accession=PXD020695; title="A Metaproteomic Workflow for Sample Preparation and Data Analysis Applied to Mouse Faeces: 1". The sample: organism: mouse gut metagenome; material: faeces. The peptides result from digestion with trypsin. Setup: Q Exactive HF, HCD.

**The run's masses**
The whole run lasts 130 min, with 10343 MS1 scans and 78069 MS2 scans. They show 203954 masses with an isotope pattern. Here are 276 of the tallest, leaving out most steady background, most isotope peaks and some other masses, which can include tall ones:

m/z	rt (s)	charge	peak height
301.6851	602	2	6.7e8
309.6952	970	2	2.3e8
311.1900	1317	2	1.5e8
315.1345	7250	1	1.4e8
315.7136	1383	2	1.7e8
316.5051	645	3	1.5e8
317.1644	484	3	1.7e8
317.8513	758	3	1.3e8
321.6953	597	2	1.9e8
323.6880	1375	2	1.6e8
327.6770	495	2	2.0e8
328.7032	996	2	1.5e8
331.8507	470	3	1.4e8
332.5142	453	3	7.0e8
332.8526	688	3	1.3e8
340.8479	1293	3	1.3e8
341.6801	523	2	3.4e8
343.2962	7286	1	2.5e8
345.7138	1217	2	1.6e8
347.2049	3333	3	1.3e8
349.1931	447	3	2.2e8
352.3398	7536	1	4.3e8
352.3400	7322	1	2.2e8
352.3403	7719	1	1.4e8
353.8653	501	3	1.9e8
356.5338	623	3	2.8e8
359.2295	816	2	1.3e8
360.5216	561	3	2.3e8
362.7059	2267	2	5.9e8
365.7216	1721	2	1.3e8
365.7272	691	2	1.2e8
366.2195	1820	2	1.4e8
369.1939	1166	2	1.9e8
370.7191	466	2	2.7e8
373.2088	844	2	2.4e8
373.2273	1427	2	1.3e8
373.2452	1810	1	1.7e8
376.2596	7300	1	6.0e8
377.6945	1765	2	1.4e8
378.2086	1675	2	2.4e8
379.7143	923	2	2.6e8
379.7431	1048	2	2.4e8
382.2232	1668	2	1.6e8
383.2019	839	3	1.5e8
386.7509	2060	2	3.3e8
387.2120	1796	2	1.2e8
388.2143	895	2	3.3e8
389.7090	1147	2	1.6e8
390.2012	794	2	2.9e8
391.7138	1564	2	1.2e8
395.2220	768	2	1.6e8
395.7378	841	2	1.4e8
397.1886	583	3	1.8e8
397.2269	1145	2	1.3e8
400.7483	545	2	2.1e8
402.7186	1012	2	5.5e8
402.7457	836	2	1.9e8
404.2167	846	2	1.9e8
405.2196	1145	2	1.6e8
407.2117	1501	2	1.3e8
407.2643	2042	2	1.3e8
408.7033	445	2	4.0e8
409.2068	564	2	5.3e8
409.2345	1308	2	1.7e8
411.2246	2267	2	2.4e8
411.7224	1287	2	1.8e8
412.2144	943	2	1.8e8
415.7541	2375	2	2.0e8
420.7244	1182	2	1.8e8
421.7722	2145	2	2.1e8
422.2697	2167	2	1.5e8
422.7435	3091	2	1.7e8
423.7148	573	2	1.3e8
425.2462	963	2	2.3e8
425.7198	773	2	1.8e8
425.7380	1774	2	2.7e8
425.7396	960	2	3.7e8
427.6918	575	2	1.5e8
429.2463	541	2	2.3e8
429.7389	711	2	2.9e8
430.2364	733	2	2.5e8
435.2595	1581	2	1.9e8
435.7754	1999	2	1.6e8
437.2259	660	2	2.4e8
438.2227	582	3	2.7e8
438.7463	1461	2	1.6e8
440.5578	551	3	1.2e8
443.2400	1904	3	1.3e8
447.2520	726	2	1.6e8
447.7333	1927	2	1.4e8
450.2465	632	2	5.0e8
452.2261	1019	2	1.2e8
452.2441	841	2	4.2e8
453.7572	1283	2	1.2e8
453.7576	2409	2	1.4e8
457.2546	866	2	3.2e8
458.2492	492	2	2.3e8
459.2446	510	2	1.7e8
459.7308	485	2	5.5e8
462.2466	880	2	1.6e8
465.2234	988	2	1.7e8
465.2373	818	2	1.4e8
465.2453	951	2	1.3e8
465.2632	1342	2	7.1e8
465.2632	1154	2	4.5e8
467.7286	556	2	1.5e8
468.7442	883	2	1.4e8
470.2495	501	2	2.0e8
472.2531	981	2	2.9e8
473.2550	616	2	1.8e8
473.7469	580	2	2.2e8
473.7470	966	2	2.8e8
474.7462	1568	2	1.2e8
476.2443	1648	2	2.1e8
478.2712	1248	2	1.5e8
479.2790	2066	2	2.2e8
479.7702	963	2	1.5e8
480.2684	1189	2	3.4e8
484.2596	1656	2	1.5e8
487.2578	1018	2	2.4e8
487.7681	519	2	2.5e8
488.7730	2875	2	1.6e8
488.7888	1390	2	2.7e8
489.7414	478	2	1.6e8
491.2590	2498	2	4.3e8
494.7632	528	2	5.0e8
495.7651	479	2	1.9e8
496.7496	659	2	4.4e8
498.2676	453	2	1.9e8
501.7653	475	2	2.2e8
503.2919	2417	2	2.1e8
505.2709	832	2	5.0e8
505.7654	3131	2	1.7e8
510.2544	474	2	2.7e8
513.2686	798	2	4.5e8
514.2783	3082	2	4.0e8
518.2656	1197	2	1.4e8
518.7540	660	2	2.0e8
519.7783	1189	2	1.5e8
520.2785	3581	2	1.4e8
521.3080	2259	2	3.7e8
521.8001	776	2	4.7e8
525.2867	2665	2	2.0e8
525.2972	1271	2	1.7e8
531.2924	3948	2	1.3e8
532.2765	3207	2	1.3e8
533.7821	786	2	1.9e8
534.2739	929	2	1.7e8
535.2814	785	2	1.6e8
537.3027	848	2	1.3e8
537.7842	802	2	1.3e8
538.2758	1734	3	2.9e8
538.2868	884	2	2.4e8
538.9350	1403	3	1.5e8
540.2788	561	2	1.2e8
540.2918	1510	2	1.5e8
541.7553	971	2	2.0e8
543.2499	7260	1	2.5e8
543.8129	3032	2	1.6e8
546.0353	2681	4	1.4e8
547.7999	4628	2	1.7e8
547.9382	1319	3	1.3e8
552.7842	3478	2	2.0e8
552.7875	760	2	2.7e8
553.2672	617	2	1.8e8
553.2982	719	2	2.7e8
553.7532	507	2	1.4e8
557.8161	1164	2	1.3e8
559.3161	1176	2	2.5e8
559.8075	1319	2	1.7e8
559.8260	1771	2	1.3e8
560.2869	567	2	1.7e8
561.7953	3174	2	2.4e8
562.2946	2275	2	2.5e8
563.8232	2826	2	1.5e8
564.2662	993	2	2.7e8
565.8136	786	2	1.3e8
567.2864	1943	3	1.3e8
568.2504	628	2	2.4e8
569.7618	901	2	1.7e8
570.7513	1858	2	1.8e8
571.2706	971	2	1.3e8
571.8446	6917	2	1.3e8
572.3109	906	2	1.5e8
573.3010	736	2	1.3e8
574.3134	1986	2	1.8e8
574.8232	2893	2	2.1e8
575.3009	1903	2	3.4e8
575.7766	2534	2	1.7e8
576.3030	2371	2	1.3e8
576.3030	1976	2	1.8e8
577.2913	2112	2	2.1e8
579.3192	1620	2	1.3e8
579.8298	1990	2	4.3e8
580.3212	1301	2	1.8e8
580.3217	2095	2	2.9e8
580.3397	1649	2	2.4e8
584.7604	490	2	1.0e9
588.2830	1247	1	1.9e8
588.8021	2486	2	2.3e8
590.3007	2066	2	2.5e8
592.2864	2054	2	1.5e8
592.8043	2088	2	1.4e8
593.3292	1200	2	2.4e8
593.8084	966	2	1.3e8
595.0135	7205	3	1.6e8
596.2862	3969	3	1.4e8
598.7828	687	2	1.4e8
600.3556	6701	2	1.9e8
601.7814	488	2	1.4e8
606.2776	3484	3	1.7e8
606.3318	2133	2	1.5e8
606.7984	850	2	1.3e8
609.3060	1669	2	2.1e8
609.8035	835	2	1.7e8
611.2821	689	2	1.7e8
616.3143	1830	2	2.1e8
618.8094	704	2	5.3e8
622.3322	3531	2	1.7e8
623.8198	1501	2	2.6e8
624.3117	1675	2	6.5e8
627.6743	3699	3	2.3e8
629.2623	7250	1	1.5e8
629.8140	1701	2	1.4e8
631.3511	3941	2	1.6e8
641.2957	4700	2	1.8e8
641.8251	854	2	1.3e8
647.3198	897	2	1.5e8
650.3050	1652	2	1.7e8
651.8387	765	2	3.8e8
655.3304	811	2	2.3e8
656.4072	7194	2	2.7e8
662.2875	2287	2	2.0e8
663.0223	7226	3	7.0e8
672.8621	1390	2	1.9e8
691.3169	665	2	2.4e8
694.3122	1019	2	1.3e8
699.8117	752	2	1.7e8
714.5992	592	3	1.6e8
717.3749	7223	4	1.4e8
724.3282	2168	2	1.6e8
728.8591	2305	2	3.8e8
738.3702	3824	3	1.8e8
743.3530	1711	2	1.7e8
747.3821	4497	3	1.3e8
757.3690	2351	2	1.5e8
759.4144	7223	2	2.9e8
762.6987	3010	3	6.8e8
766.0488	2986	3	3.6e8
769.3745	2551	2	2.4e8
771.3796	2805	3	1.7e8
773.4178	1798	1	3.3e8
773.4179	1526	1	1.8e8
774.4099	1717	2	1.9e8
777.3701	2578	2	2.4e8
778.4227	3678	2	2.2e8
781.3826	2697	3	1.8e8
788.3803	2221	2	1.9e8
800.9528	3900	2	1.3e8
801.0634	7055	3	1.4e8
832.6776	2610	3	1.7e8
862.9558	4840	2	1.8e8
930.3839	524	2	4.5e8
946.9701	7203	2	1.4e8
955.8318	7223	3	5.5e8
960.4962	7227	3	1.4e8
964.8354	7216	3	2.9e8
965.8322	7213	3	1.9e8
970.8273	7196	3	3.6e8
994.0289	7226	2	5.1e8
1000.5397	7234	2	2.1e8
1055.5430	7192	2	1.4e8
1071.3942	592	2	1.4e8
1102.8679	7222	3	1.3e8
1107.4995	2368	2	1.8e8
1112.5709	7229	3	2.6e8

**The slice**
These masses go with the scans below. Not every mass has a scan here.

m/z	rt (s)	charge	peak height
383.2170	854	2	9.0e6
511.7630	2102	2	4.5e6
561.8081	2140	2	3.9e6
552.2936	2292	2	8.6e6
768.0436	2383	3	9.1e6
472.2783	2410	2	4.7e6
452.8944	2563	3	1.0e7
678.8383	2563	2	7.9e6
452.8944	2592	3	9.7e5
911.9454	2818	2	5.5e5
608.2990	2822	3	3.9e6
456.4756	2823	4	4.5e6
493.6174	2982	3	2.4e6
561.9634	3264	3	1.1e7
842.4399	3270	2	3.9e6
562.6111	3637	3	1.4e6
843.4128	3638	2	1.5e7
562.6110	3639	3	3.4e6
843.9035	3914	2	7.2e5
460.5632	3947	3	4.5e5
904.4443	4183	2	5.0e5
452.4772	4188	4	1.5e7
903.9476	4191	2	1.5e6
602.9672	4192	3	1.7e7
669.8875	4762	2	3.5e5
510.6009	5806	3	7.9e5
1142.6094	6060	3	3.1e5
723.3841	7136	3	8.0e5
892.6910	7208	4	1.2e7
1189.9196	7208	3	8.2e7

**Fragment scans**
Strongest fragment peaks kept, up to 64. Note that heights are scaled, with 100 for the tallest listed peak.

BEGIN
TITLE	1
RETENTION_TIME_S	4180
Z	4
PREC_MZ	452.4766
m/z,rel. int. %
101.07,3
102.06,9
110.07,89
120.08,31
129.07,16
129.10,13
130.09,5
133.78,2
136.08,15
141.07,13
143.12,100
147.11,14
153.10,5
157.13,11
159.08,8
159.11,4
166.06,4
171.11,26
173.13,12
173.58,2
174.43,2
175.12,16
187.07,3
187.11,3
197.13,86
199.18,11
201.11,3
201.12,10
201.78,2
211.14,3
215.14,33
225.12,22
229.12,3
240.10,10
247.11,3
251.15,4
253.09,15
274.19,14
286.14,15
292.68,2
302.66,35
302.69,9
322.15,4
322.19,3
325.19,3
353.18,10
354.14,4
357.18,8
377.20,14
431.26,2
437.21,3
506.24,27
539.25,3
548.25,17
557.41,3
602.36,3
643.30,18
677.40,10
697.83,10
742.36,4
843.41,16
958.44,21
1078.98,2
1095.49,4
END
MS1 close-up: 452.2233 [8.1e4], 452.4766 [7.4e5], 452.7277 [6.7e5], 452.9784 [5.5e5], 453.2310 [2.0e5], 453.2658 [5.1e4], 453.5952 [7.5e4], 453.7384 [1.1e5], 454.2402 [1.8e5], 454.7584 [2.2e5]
Putative peptide: ELGLDAIHDTVHEMAR [99%]
Matched peaks:
175.12  y1+
377.20  y3+
506.24  y4+
643.30  y5+
322.15  y5++
742.36  y6+
843.41  y7+
958.44  y8+
1095.49  y9+
548.25  y9++
697.83  y12++
539.25  y9-H2O++
225.12  b2-H2O+
102.06  a1+
215.14  a2+
286.14  int GLD
322.19  int AIH
354.14  int HDT
357.18  int GLDA
437.21  int DAIH
110.07  imm. H

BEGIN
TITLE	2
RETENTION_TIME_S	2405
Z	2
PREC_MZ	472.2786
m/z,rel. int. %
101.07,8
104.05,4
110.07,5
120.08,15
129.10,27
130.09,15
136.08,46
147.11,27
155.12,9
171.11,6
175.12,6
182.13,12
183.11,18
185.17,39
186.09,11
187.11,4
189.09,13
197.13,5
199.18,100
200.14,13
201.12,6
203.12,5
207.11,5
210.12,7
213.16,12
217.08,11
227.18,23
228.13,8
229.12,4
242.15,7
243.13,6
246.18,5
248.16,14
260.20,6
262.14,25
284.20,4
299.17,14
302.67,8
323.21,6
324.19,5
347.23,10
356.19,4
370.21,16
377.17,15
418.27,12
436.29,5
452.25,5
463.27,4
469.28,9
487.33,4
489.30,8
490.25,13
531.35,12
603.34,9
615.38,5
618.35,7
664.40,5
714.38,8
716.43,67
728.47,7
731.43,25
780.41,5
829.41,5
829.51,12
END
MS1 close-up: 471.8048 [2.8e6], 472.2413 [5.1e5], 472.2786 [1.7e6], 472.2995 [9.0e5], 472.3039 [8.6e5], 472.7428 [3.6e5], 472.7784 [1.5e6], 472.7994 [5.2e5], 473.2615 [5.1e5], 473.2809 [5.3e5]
Putative peptide: not identified

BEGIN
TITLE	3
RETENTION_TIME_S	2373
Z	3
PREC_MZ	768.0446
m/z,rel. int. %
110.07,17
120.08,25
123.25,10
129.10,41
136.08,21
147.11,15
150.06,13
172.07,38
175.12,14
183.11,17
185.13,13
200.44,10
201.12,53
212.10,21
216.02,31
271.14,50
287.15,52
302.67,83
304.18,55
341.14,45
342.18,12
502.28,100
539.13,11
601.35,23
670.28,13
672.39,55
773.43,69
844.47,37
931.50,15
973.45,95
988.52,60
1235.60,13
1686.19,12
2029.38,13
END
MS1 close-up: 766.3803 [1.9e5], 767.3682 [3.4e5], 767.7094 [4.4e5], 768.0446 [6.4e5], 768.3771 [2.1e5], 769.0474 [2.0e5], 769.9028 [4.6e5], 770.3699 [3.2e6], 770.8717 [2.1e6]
Putative peptide: FRPGAGNGTDPNEGSATAVPVMR selected as M+1 [90%]
Matched peaks:
175.12  y1+
502.28  y4+
601.35  y5+
672.39  y6+
773.43  y7+
844.47  y8+
931.50  y9+
988.52  y10+
304.18  b2+
973.45  b10+
287.15  b2-NH3+
172.07  int GN
212.10  int PN
341.14  int PNE
120.08  imm. F

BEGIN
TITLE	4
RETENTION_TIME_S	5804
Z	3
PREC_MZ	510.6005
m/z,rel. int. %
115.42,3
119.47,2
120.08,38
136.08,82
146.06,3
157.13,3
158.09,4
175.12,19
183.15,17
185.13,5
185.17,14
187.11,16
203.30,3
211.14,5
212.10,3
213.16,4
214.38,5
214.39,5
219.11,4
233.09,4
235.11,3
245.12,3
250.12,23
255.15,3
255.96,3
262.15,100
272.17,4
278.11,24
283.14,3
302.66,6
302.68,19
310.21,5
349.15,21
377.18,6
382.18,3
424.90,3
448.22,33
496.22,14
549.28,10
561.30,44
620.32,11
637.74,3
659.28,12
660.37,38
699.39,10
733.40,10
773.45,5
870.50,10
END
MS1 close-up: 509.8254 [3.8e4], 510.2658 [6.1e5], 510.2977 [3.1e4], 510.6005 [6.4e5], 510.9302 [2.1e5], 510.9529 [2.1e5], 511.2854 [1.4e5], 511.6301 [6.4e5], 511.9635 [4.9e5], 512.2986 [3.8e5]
Putative peptide: NYAFYPIVIADSR selected as M+1 [99%]
Matched peaks:
175.12  y1+
262.15  y2+
377.18  y3+
448.22  y4+
561.30  y5+
660.37  y6+
773.45  y7+
870.50  y8+
278.11  b2+
349.15  b3+
496.22  b4+
659.28  b5+
158.09  y1-NH3+
245.12  y2-NH3+
250.12  a2+
157.13  int IA-CO
183.15  int PI-CO
185.13  int IA
185.17  int IV-CO
211.14  int PI
213.16  int IV
219.11  int AF
235.11  int YA
310.21  int PIV
382.18  int YAF
120.08  imm. F
136.08  imm. Y

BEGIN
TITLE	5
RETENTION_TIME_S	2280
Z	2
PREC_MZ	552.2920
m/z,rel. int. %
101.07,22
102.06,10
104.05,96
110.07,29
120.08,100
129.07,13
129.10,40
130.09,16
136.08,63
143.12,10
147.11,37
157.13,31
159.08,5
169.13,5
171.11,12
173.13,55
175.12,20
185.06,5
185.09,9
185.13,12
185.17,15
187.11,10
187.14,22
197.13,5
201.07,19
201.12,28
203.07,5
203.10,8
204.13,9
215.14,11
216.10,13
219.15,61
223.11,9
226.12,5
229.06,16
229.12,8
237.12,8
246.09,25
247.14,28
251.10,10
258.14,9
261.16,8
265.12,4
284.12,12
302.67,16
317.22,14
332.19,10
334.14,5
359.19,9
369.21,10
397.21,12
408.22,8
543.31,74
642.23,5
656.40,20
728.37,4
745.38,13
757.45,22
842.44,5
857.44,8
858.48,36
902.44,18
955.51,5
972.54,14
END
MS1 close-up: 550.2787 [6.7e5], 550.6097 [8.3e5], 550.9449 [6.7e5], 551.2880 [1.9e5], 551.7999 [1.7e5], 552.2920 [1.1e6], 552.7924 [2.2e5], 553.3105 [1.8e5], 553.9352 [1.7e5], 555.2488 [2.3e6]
Putative peptide: MNTTLPEGIK [99%]
Matched peaks:
147.11  y1+
317.22  y3+
543.31  y5+
656.40  y6+
757.45  y7+
972.54  y9+
246.09  b2+
129.10  y1-H2O+
130.09  y1-NH3+
955.51  y9-NH3+
229.06  b2-NH3+
284.12  int PEG
397.21  int LPEG
102.06  imm. E
104.05  imm. M

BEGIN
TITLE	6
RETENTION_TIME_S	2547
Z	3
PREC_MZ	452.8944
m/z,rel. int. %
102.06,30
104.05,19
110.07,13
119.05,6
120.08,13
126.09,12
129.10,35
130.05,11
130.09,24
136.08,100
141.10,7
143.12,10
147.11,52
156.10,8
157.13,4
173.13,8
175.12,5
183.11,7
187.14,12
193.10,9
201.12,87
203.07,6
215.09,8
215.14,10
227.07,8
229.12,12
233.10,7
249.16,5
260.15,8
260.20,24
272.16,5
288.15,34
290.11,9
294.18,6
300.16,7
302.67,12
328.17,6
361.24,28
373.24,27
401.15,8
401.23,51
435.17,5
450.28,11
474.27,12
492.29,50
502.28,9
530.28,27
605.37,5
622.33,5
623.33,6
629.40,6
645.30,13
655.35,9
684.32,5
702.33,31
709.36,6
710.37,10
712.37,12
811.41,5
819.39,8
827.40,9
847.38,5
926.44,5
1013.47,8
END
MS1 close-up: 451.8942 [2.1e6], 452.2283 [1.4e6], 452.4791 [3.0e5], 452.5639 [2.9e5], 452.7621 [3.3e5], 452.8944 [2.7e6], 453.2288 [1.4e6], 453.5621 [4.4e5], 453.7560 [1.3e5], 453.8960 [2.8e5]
Putative peptide: RMLEDGYMTIK [99%]
Matched peaks:
147.11  y1+
260.20  y2+
361.24  y3+
492.29  y4+
655.35  y5+
712.37  y6+
827.40  y7+
288.15  b2+
401.23  b3+
530.28  b4+
645.30  b5+
702.33  b6+
129.10  y1-H2O+
130.09  y1-NH3+
474.27  y4-H2O+
684.32  b6-H2O+
847.38  b7-H2O+
260.15  a2+
373.24  a3+
502.28  a4+
187.14  int TI-CO
215.09  int MT-H2O
215.14  int TI
233.10  int MT
102.06  imm. E
104.05  imm. M
136.08  imm. Y

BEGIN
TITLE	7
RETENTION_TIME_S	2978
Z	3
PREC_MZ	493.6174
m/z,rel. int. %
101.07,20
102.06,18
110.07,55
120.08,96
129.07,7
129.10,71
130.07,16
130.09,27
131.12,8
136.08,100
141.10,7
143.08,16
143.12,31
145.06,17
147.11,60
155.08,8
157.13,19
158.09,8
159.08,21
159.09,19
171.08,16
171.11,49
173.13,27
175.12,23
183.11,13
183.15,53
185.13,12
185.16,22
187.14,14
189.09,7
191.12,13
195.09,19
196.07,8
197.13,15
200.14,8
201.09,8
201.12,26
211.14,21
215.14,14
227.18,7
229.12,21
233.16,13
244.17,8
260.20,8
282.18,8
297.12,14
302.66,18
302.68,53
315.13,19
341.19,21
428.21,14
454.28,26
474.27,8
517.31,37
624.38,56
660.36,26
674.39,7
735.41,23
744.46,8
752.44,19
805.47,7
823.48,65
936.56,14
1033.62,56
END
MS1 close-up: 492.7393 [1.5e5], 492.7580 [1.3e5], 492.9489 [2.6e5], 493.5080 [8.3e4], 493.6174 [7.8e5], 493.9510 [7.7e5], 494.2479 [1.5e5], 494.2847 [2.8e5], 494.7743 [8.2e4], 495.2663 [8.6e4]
Putative peptide: IGSSTPIAQGLLGHK [99%]
Matched peaks:
147.11  y1+
341.19  y3+
454.28  y4+
624.38  y6+
752.44  y7+
823.48  y8+
936.56  y9+
1033.62  y10+
517.31  y10++
171.11  b2+
129.10  y1-H2O+
130.09  y1-NH3+
735.41  y7-NH3+
428.21  b5-H2O+
143.12  a2+
282.18  int PIA
101.07  imm. Q
110.07  imm. H

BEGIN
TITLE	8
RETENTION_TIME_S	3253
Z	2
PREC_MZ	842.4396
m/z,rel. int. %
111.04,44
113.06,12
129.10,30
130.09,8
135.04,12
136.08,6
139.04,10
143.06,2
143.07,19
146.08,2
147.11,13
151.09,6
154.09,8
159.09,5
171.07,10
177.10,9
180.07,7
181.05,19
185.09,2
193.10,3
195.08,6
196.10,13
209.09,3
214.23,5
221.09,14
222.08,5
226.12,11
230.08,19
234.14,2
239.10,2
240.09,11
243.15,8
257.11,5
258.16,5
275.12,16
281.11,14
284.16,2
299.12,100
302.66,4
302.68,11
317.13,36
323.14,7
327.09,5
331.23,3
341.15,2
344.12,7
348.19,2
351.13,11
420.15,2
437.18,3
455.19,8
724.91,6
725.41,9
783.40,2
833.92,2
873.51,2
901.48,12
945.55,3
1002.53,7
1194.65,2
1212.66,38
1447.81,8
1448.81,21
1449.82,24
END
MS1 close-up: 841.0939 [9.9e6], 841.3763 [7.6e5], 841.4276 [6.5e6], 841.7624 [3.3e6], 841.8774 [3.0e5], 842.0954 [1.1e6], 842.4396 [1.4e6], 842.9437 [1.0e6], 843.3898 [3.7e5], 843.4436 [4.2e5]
Putative peptide: NDNKPITPATWDALK [99%]
Matched peaks:
147.11  y1+
331.23  y3+
901.48  y8+
1002.53  y9+
1212.66  y11+
230.08  b2+
344.12  b3+
783.40  b7+
129.10  y1-H2O+
130.09  y1-NH3+
1194.65  y11-H2O+
327.09  b3-NH3+
455.19  b4-NH3+
833.92  p-NH3++
159.09  imm. W

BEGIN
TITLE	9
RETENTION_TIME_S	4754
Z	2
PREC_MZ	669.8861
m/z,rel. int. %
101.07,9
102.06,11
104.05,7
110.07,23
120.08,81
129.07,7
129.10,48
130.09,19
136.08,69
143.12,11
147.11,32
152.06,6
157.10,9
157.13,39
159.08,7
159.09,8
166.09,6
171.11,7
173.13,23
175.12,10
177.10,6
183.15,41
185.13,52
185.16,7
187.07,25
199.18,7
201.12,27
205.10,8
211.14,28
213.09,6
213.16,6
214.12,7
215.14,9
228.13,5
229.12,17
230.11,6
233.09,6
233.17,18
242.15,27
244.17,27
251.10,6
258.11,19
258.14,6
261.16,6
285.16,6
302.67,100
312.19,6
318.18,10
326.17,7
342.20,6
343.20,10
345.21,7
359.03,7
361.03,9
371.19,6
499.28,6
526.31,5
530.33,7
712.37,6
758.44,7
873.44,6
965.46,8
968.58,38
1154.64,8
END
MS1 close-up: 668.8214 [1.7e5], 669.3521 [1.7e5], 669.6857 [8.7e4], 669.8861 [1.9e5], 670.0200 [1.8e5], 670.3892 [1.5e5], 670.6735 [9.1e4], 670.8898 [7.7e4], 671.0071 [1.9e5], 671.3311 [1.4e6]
Putative peptide: LAGEPIDILVNGK [85%]
Matched peaks:
147.11  y1+
318.18  y3+
530.33  y5+
758.44  y7+
968.58  y9+
1154.64  y11+
185.13  b2+
242.15  b3+
371.19  b4+
129.10  y1-H2O+
130.09  y1-NH3+
157.13  a2+
343.20  a4+
258.11  int AGE
326.17  int PID
342.20  int IDI
102.06  imm. E

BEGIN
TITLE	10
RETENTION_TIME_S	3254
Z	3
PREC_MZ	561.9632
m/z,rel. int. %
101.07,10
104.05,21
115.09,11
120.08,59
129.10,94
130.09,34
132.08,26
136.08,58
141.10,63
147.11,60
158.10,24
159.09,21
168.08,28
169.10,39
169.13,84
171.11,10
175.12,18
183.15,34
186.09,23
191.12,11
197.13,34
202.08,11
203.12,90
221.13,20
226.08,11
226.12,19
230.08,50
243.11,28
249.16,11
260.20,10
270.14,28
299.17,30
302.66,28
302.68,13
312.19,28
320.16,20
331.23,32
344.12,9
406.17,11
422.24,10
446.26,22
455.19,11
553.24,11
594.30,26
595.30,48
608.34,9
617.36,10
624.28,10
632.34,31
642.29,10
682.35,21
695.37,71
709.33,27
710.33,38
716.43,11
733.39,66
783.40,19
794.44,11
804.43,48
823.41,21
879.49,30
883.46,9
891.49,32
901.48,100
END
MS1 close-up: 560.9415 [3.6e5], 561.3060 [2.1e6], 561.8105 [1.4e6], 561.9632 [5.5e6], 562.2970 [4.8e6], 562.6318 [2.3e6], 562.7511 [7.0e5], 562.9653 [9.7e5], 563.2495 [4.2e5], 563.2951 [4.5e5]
The same neutral mass as scan 8, at another charge and at about the same time. Recurring here: that scan's b2+, b3+, b7+, y1+, y3+ and y8+.
Putative peptide: NDNKPITPATWDALK [99%]
Matched peaks:
147.11  y1+
260.20  y2+
331.23  y3+
446.26  y4+
632.34  y5+
733.39  y6+
804.43  y7+
901.48  y8+
230.08  b2+
344.12  b3+
682.35  b6+
783.40  b7+
129.10  y1-H2O+
130.09  y1-NH3+
883.46  y8-H2O+
455.19  b4-NH3+
202.08  a2+
270.14  int TPA
312.19  int PIT
642.29  int PATWDA
159.09  imm. W

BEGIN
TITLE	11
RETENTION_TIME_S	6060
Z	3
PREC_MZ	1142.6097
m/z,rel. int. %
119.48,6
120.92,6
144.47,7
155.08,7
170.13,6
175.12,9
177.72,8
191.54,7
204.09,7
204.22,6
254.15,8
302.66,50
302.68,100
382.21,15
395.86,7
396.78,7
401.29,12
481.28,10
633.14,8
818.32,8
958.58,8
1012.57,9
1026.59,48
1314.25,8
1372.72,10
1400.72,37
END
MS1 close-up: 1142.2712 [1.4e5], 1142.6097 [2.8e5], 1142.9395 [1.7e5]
Putative peptide: RPVTSVTSALEGMAPGVQVNGSTGTPGSSPSILIR selected as M+2 [50%]; alternatively RPVTSVTSALEGMAPGVQVN[+0.9840]GSTGTPGSSPSILIR selected as M+1 [10%]
Matched peaks (first sequence):
175.12  y1+
401.29  y3+
1026.59  y10+
1372.72  y14+
1012.57  b10+
1400.72  b14+
254.15  int PGV
382.21  int PGVQ
481.28  int PGVQV

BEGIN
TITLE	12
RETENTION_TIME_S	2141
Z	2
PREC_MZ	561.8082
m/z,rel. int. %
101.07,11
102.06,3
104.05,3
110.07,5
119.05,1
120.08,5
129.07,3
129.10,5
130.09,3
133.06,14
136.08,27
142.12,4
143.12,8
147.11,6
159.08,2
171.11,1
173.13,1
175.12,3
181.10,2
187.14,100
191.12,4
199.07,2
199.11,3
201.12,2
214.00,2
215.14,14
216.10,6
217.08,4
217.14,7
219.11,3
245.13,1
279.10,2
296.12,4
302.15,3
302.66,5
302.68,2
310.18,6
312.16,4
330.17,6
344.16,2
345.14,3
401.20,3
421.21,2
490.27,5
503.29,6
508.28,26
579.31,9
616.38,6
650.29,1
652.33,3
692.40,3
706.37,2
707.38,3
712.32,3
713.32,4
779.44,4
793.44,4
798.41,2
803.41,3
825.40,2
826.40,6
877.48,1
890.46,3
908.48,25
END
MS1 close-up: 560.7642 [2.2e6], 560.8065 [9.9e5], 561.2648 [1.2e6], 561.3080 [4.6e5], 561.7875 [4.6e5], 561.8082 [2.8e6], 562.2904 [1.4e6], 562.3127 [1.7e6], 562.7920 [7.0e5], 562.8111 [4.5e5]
Putative peptide: TIDTLAPTYK [99%]
Matched peaks:
147.11  y1+
310.18  y2+
508.28  y4+
579.31  y5+
692.40  y6+
793.44  y7+
908.48  y8+
215.14  b2+
330.17  b3+
129.10  y1-H2O+
130.09  y1-NH3+
490.27  y4-H2O+
890.46  y8-H2O+
312.16  b3-H2O+
187.14  a2+
171.11  int PT-CO
181.10  int PT-H2O
199.07  int DT-H2O
199.11  int PT
217.08  int DT
401.20  int DTLA
136.08  imm. Y

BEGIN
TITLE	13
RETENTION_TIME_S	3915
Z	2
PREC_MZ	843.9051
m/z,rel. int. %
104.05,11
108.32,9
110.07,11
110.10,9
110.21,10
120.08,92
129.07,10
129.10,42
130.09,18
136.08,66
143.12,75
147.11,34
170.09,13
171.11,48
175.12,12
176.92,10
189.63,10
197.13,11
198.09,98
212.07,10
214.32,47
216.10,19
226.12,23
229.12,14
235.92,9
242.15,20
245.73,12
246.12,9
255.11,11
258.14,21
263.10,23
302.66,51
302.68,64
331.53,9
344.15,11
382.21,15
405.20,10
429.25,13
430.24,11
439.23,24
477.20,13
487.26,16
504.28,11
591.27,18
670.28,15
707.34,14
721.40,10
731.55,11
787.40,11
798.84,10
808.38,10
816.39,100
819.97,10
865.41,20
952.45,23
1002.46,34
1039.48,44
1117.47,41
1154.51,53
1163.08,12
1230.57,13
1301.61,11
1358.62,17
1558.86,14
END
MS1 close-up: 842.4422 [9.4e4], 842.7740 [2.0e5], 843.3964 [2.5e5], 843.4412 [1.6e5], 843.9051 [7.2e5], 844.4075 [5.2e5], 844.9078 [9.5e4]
Putative peptide: GSALGALN[+0.9840]GEPQWEEK [99%]
Matched peaks:
147.11  y1+
405.20  y3+
591.27  y4+
816.39  y6+
1002.46  y8+
1117.47  y9+
1230.57  y10+
1301.61  y11+
1358.62  y12+
216.10  b3+
129.10  y1-H2O+
130.09  y1-NH3+
258.14  y2-H2O+
198.09  b3-H2O+
439.23  b6-H2O+
242.15  int ALG
670.28  int PQWEE

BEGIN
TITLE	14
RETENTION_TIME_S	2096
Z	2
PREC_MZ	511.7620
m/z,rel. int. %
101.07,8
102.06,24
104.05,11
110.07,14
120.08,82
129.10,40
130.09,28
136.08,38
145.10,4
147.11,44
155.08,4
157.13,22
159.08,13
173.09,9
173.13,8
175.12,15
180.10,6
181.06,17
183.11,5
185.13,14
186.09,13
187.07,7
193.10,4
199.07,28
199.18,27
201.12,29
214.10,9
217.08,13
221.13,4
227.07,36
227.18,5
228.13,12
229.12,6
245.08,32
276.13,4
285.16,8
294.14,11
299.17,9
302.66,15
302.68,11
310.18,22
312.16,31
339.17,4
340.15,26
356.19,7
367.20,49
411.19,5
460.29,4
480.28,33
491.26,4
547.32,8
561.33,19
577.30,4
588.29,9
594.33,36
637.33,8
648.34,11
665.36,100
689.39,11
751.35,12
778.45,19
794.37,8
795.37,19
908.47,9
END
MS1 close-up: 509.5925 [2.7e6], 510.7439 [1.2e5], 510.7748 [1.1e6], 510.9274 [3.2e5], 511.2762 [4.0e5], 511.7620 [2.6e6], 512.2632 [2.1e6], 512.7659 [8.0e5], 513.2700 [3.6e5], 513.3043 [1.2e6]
Putative peptide: EDIANLGYK [99%]
Matched peaks:
147.11  y1+
310.18  y2+
367.20  y3+
480.28  y4+
594.33  y5+
665.36  y6+
778.45  y7+
245.08  b2+
129.10  y1-H2O+
130.09  y1-NH3+
577.30  y5-NH3+
648.34  y6-NH3+
227.07  b2-H2O+
340.15  b3-H2O+
411.19  b4-H2O+
102.06  a1+
217.08  a2+
157.13  int IA-CO
185.13  int IA
186.09  int AN
201.12  int DI-CO
228.13  int NL
229.12  int DI
285.16  int NLG
299.17  int IAN
356.19  int ANLG
136.08  imm. Y

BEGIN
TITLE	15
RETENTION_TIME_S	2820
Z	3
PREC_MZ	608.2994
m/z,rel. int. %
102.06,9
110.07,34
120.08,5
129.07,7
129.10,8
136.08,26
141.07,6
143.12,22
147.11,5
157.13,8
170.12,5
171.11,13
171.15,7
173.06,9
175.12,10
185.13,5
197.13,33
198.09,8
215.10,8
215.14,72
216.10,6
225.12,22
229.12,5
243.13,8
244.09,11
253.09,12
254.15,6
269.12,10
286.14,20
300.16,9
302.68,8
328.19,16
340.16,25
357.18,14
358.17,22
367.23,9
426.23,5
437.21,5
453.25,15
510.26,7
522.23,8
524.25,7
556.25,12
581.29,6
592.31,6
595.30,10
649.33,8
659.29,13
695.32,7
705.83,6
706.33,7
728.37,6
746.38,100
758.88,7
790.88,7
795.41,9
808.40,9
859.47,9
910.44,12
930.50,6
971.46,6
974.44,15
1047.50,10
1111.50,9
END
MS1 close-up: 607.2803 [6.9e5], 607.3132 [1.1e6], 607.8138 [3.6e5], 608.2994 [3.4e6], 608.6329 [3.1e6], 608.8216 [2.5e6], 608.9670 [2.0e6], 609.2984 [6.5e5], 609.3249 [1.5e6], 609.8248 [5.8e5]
Relative to scan 1, the neutral mass is about 16.00 Da heavier. Shared peaks include scan 1's y1+. Shifted by that mass, divided by the ion's charge: scan 1's y4+ to 522.23, y5+ to 659.29, y8+ to 974.44, y9+ to 1111.50, y9++ to 556.25.
Putative peptide: ELGLDAIHDTVHEM[+15.9949]AR [99%]
Matched peaks:
175.12  y1+
522.23  y4+
659.29  y5+
974.44  y8+
1111.50  y9+
556.25  y9++
705.83  y12++
790.88  y14++
243.13  b2+
300.16  b3+
595.30  y5-CH4SO+
795.41  y7-CH4SO+
910.44  y8-CH4SO+
758.88  y14-CH4SO++
225.12  b2-H2O+
510.26  b5-H2O+
581.29  b6-H2O+
1047.50  b10-H2O+
524.25  b10-H2O++
102.06  a1+
215.14  a2+
286.14  int GLD
357.18  int GLDA
437.21  int DAIH
110.07  imm. H
706.33  y12++ iso1

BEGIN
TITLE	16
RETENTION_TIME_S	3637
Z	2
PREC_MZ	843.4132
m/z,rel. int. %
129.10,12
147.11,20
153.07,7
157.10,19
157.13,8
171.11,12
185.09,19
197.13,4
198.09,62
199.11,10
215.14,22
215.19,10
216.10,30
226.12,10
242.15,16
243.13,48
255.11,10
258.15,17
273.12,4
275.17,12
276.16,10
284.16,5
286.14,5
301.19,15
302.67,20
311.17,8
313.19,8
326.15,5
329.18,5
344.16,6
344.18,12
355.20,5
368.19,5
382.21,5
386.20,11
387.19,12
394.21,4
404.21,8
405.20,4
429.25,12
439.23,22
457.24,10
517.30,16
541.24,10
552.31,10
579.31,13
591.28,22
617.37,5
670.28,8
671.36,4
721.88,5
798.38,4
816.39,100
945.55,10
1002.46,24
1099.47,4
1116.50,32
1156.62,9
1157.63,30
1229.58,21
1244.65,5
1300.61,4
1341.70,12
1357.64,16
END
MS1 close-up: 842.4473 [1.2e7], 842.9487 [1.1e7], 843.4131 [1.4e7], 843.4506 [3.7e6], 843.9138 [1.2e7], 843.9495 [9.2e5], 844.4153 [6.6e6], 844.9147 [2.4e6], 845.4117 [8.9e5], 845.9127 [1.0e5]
Against scan 13, the neutral mass is about 0.98 Da lighter. Shared peaks include scan 13's b3+, y1+, y3+, y4+, y6+ and y8+. Moved by the same mass: scan 13's y9+ to 1116.50, y10+ to 1229.58, y11+ to 1300.61, y12+ to 1357.64.
Putative peptide: GSALGALNGEPQWEEK [99%]
Matched peaks:
147.11  y1+
276.16  y2+
405.20  y3+
591.28  y4+
816.39  y6+
1002.46  y8+
1116.50  y9+
1229.58  y10+
1300.61  y11+
1357.64  y12+
216.10  b3+
329.18  b4+
386.20  b5+
457.24  b6+
129.10  y1-H2O+
258.15  y2-H2O+
387.19  y3-H2O+
798.38  y6-H2O+
1099.47  y9-NH3+
198.09  b3-H2O+
311.17  b4-H2O+
368.19  b5-H2O+
439.23  b6-H2O+
552.31  b7-H2O+
301.19  a4+
429.25  a6+
171.11  int LG
226.12  int PQ
242.15  int ALG
313.19  int ALGA
541.24  int EPQW
670.28  int PQWEE
Further peaks fit a co-eluting peptide: LETPSPDTNLVLEQK (2+, m/z 842.45): b2+ 243.13, y2+ 275.17, b3+ 344.18, y3+ 404.21, y4+ 517.30, y10+ 1156.62

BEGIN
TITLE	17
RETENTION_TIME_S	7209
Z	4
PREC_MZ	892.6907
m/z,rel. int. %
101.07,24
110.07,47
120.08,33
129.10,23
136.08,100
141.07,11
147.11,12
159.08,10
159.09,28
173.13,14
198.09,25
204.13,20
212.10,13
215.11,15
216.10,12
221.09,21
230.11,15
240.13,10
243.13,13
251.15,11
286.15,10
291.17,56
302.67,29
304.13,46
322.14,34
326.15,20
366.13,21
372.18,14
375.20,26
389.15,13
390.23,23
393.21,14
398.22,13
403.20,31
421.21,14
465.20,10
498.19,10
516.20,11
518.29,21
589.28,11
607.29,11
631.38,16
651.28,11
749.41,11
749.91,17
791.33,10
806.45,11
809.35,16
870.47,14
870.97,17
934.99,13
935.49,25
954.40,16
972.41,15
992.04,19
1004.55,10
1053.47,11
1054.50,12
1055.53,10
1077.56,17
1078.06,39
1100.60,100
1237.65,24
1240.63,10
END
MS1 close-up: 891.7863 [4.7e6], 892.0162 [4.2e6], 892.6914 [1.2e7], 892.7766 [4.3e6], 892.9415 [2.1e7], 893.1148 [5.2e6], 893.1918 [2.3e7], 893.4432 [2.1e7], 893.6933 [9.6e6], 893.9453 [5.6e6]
Putative peptide: YGTVWSDYVGGTQGDLEEIFLHPGESVIQVSGK [99%]
Matched peaks:
147.11  y1+
204.13  y2+
291.17  y3+
390.23  y4+
518.29  y5+
631.38  y6+
1100.60  y11+
1237.65  y12+
749.41  y14++
870.47  y16++
934.99  y17++
1077.56  y20++
221.09  b2+
322.14  b3+
421.21  b4+
607.29  b5+
809.35  b7+
972.41  b8+
129.10  y1-H2O+
304.13  b3-H2O+
403.20  b4-H2O+
589.28  b5-H2O+
791.33  b7-H2O+
954.40  b8-H2O+
1053.47  b9-H2O+
393.21  a4+
141.07  int GT-H2O
159.08  int GT
198.09  int GGT-H2O
212.10  int TQ-H2O
216.10  int GGT
230.11  int TQ
243.13  int LE
251.15  int LH
286.15  int VW
366.13  int SDY
372.18  int LEE
389.15  int WSD
398.22  int FLH
465.20  int SDYV
101.07  imm. Q
110.07  imm. H
120.08  imm. F
136.08  imm. Y
159.09  imm. W
749.91  y14++ iso1
870.97  y16++ iso1
935.49  y17++ iso1
1078.06  y20++ iso1

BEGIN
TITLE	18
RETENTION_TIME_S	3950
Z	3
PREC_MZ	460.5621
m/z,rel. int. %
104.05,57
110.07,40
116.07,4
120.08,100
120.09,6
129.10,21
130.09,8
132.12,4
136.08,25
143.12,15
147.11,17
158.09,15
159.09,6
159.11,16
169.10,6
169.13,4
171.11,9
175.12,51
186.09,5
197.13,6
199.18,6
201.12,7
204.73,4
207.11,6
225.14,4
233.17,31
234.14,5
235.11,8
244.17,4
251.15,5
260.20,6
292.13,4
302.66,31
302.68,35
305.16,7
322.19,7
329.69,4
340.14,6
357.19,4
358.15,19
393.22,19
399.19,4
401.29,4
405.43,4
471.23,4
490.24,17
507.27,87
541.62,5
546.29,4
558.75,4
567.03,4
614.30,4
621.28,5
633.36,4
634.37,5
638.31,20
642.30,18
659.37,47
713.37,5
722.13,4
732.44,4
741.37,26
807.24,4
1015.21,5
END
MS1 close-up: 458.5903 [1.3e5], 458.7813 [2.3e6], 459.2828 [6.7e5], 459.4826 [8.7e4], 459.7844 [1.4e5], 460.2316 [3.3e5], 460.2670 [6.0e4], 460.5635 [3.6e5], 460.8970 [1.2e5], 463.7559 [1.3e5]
Putative peptide: GYHLGNVMNAFR selected as M+1 [99%]
Matched peaks:
175.12  y1+
322.19  y2+
393.22  y3+
507.27  y4+
638.31  y5+
358.15  b3+
471.23  b4+
642.30  b6+
741.37  b7+
158.09  y1-NH3+
305.16  y2-NH3+
490.24  y4-NH3+
621.28  y5-NH3+
340.14  b3-H2O+
614.30  a6+
713.37  a7+
143.12  int LG-CO
171.11  int LG
186.09  int NA
251.15  int HL
104.05  imm. M
110.07  imm. H
120.08  imm. F
136.08  imm. Y

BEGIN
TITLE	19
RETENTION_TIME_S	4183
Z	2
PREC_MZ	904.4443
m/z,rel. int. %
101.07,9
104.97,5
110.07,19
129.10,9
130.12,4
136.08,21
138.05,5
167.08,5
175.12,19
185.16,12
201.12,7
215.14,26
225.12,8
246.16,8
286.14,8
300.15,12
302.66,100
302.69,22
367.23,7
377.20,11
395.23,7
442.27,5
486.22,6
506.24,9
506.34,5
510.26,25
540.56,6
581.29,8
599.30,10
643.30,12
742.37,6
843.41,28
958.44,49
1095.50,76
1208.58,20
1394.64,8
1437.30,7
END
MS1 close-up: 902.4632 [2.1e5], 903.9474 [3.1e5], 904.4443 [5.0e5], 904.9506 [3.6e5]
Putative peptide: ELGLDAIHDTVHEMAR selected as M+1 [99%]
Matched peaks:
175.12  y1+
246.16  y2+
377.20  y3+
506.24  y4+
643.30  y5+
742.37  y6+
843.41  y7+
958.44  y8+
1095.50  y9+
1208.58  y10+
1394.64  y12+
300.15  b3+
599.30  b6+
225.12  b2-H2O+
395.23  b4-H2O+
510.26  b5-H2O+
581.29  b6-H2O+
215.14  a2+
201.12  int TV
286.14  int GLD
110.07  imm. H

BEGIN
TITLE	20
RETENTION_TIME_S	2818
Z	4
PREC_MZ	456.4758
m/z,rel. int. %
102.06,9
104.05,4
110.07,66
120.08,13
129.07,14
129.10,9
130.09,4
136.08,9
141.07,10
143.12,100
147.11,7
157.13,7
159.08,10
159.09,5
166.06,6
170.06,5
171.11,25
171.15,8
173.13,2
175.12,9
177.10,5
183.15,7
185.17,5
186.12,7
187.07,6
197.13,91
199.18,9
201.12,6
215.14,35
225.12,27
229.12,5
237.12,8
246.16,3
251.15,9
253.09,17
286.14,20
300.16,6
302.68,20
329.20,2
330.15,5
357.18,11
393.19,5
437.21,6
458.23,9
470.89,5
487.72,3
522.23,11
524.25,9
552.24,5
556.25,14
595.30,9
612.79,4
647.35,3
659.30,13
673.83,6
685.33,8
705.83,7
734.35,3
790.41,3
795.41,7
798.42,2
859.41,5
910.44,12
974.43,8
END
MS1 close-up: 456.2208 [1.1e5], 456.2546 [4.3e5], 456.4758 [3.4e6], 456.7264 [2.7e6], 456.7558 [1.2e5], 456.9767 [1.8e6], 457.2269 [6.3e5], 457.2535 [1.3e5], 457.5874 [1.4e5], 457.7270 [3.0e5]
Same neutral mass as scan 15, in a different charge state and at about the same time. Shared peaks include that scan's b3+, y1+, y4+, y5+, y8+, y9++ and y12++.
Putative peptide: ELGLDAIHDTVHEM[+15.9949]AR [99%]
Matched peaks:
175.12  y1+
246.16  y2+
393.19  y3+
522.23  y4+
659.30  y5+
330.15  y5++
859.41  y7+
974.43  y8+
487.72  y8++
556.25  y9++
612.79  y10++
705.83  y12++
470.89  y12+++
300.16  b3+
329.20  y3-CH4SO+
458.23  y4-CH4SO+
595.30  y5-CH4SO+
795.41  y7-CH4SO+
910.44  y8-CH4SO+
673.83  y12-CH4SO++
225.12  b2-H2O+
524.25  b10-H2O++
102.06  a1+
215.14  a2+
286.14  int GLD
357.18  int GLDA
437.21  int DAIH
104.05  imm. M
110.07  imm. H

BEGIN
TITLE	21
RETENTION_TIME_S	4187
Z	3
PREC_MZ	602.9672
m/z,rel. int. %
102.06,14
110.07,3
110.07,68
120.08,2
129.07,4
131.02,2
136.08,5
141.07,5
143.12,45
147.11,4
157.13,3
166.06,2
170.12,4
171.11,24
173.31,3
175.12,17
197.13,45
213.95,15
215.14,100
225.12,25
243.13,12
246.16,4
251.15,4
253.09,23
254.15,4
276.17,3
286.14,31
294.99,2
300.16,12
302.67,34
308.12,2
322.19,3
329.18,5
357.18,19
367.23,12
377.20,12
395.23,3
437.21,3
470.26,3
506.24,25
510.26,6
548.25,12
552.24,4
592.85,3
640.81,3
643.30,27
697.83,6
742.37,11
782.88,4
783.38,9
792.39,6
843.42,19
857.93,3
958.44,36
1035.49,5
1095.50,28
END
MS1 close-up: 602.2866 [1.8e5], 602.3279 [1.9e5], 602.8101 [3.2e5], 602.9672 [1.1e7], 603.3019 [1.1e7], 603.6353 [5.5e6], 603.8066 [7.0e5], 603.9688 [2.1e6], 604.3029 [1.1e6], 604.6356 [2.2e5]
The same neutral mass as scan 1, at another charge and at about the same time. Shared peaks include that scan's y4+, y5+, y6+, y7+, y8+, y9+, y9++ and y12++.
Putative peptide: ELGLDAIHDTVHEMAR [99%]
Matched peaks:
175.12  y1+
246.16  y2+
377.20  y3+
506.24  y4+
643.30  y5+
742.37  y6+
843.42  y7+
958.44  y8+
1095.50  y9+
548.25  y9++
697.83  y12++
782.88  y14++
243.13  b2+
300.16  b3+
225.12  b2-H2O+
395.23  b4-H2O+
510.26  b5-H2O+
102.06  a1+
215.14  a2+
143.12  int LG-CO
171.11  int LG
251.15  int IH
253.09  int HD
286.14  int GLD
322.19  int AIH
357.18  int GLDA
437.21  int DAIH
110.07  imm. H

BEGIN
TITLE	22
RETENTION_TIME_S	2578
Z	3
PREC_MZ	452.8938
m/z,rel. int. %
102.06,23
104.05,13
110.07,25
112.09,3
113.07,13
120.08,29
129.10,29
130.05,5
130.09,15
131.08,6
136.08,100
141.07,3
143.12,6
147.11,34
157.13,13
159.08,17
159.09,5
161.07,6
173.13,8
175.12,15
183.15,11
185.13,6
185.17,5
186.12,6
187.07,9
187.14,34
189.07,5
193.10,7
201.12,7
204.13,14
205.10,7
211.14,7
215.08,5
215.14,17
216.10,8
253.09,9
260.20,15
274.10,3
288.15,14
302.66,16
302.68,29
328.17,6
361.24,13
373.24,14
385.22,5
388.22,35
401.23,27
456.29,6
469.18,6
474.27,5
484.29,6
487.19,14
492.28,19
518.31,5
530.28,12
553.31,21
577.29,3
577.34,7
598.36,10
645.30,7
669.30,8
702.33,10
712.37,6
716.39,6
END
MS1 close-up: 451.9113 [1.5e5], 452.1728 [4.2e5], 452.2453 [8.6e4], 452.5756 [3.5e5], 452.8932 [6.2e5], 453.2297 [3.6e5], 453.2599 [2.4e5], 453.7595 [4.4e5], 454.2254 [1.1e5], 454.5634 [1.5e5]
Same precursor as scan 6. Recurring here: scan 6's b4+, b5+, b6+, y1+, y2+, y3+, y4+ and y6+.
Putative peptide: RMLEDGYMTIK [99%]
Matched peaks:
147.11  y1+
260.20  y2+
361.24  y3+
492.28  y4+
712.37  y6+
288.15  b2+
401.23  b3+
201.12  b3++
530.28  b4+
645.30  b5+
702.33  b6+
129.10  y1-H2O+
130.09  y1-NH3+
474.27  y4-H2O+
373.24  a3+
102.06  imm. E
104.05  imm. M
112.09  imm. R-NH3
136.08  imm. Y

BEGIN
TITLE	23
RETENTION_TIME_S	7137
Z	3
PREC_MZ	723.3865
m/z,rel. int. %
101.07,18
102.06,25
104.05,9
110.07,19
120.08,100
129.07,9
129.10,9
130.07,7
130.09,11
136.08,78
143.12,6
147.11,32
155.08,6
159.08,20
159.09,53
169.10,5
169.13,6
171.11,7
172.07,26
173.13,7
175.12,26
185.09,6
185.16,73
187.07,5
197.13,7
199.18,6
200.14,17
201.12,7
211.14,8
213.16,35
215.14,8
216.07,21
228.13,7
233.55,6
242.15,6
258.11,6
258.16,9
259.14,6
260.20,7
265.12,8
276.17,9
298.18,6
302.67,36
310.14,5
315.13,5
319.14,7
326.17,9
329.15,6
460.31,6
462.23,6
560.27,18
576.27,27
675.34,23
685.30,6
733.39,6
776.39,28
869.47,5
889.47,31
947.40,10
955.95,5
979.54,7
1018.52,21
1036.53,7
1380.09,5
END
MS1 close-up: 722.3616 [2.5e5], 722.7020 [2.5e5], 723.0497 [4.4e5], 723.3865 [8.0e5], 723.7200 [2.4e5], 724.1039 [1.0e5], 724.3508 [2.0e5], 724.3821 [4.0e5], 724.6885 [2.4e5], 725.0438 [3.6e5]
Putative peptide: LVYTPDIYAIELTVNGETR selected as M+1 [99%]
Matched peaks:
175.12  y1+
276.17  y2+
462.23  y4+
576.27  y5+
675.34  y6+
776.39  y7+
889.47  y8+
1018.52  y9+
213.16  b2+
1036.53  b9+
259.14  y2-NH3+
185.16  a2+
326.17  int PDI
560.27  int PDIYA
102.06  imm. E
136.08  imm. Y

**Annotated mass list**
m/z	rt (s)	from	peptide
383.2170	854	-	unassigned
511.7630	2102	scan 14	EDIANLGYK
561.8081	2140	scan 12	TIDTLAPTYK
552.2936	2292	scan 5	MNTTLPEGIK
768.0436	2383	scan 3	FRPGAGNGTDPNEGSATAVPVMR selected as M+1
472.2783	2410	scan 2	unassigned
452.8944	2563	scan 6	RMLEDGYMTIK
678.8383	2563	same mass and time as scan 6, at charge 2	RMLEDGYMTIK
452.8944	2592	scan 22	RMLEDGYMTIK
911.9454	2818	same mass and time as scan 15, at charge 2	ELGLDAIHDTVHEM[+15.9949]AR
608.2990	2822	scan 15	ELGLDAIHDTVHEM[+15.9949]AR
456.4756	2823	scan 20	ELGLDAIHDTVHEM[+15.9949]AR
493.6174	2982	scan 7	IGSSTPIAQGLLGHK
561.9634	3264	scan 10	NDNKPITPATWDALK
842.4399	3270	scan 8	NDNKPITPATWDALK
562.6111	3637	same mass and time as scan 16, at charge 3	GSALGALNGEPQWEEK
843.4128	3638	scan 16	GSALGALNGEPQWEEK
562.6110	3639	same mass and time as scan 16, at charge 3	GSALGALNGEPQWEEK
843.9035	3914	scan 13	GSALGALN[+0.9840]GEPQWEEK
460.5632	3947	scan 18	GYHLGNVMNAFR selected as M+1
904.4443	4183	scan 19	ELGLDAIHDTVHEMAR selected as M+1
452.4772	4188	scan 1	ELGLDAIHDTVHEMAR
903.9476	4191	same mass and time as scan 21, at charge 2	ELGLDAIHDTVHEMAR
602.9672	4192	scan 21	ELGLDAIHDTVHEMAR
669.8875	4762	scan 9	LAGEPIDILVNGK
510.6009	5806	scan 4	NYAFYPIVIADSR selected as M+1
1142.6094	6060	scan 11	RPVTSVTSALEGMAPGVQVNGSTGTPGSSPSILIR selected as M+2 (only a guess)
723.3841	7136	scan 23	LVYTPDIYAIELTVNGETR selected as M+1
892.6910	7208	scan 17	YGTVWSDYVGGTQGDLEEIFLHPGESVIQVSGK
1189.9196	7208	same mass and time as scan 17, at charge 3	YGTVWSDYVGGTQGDLEEIFLHPGESVIQVSGK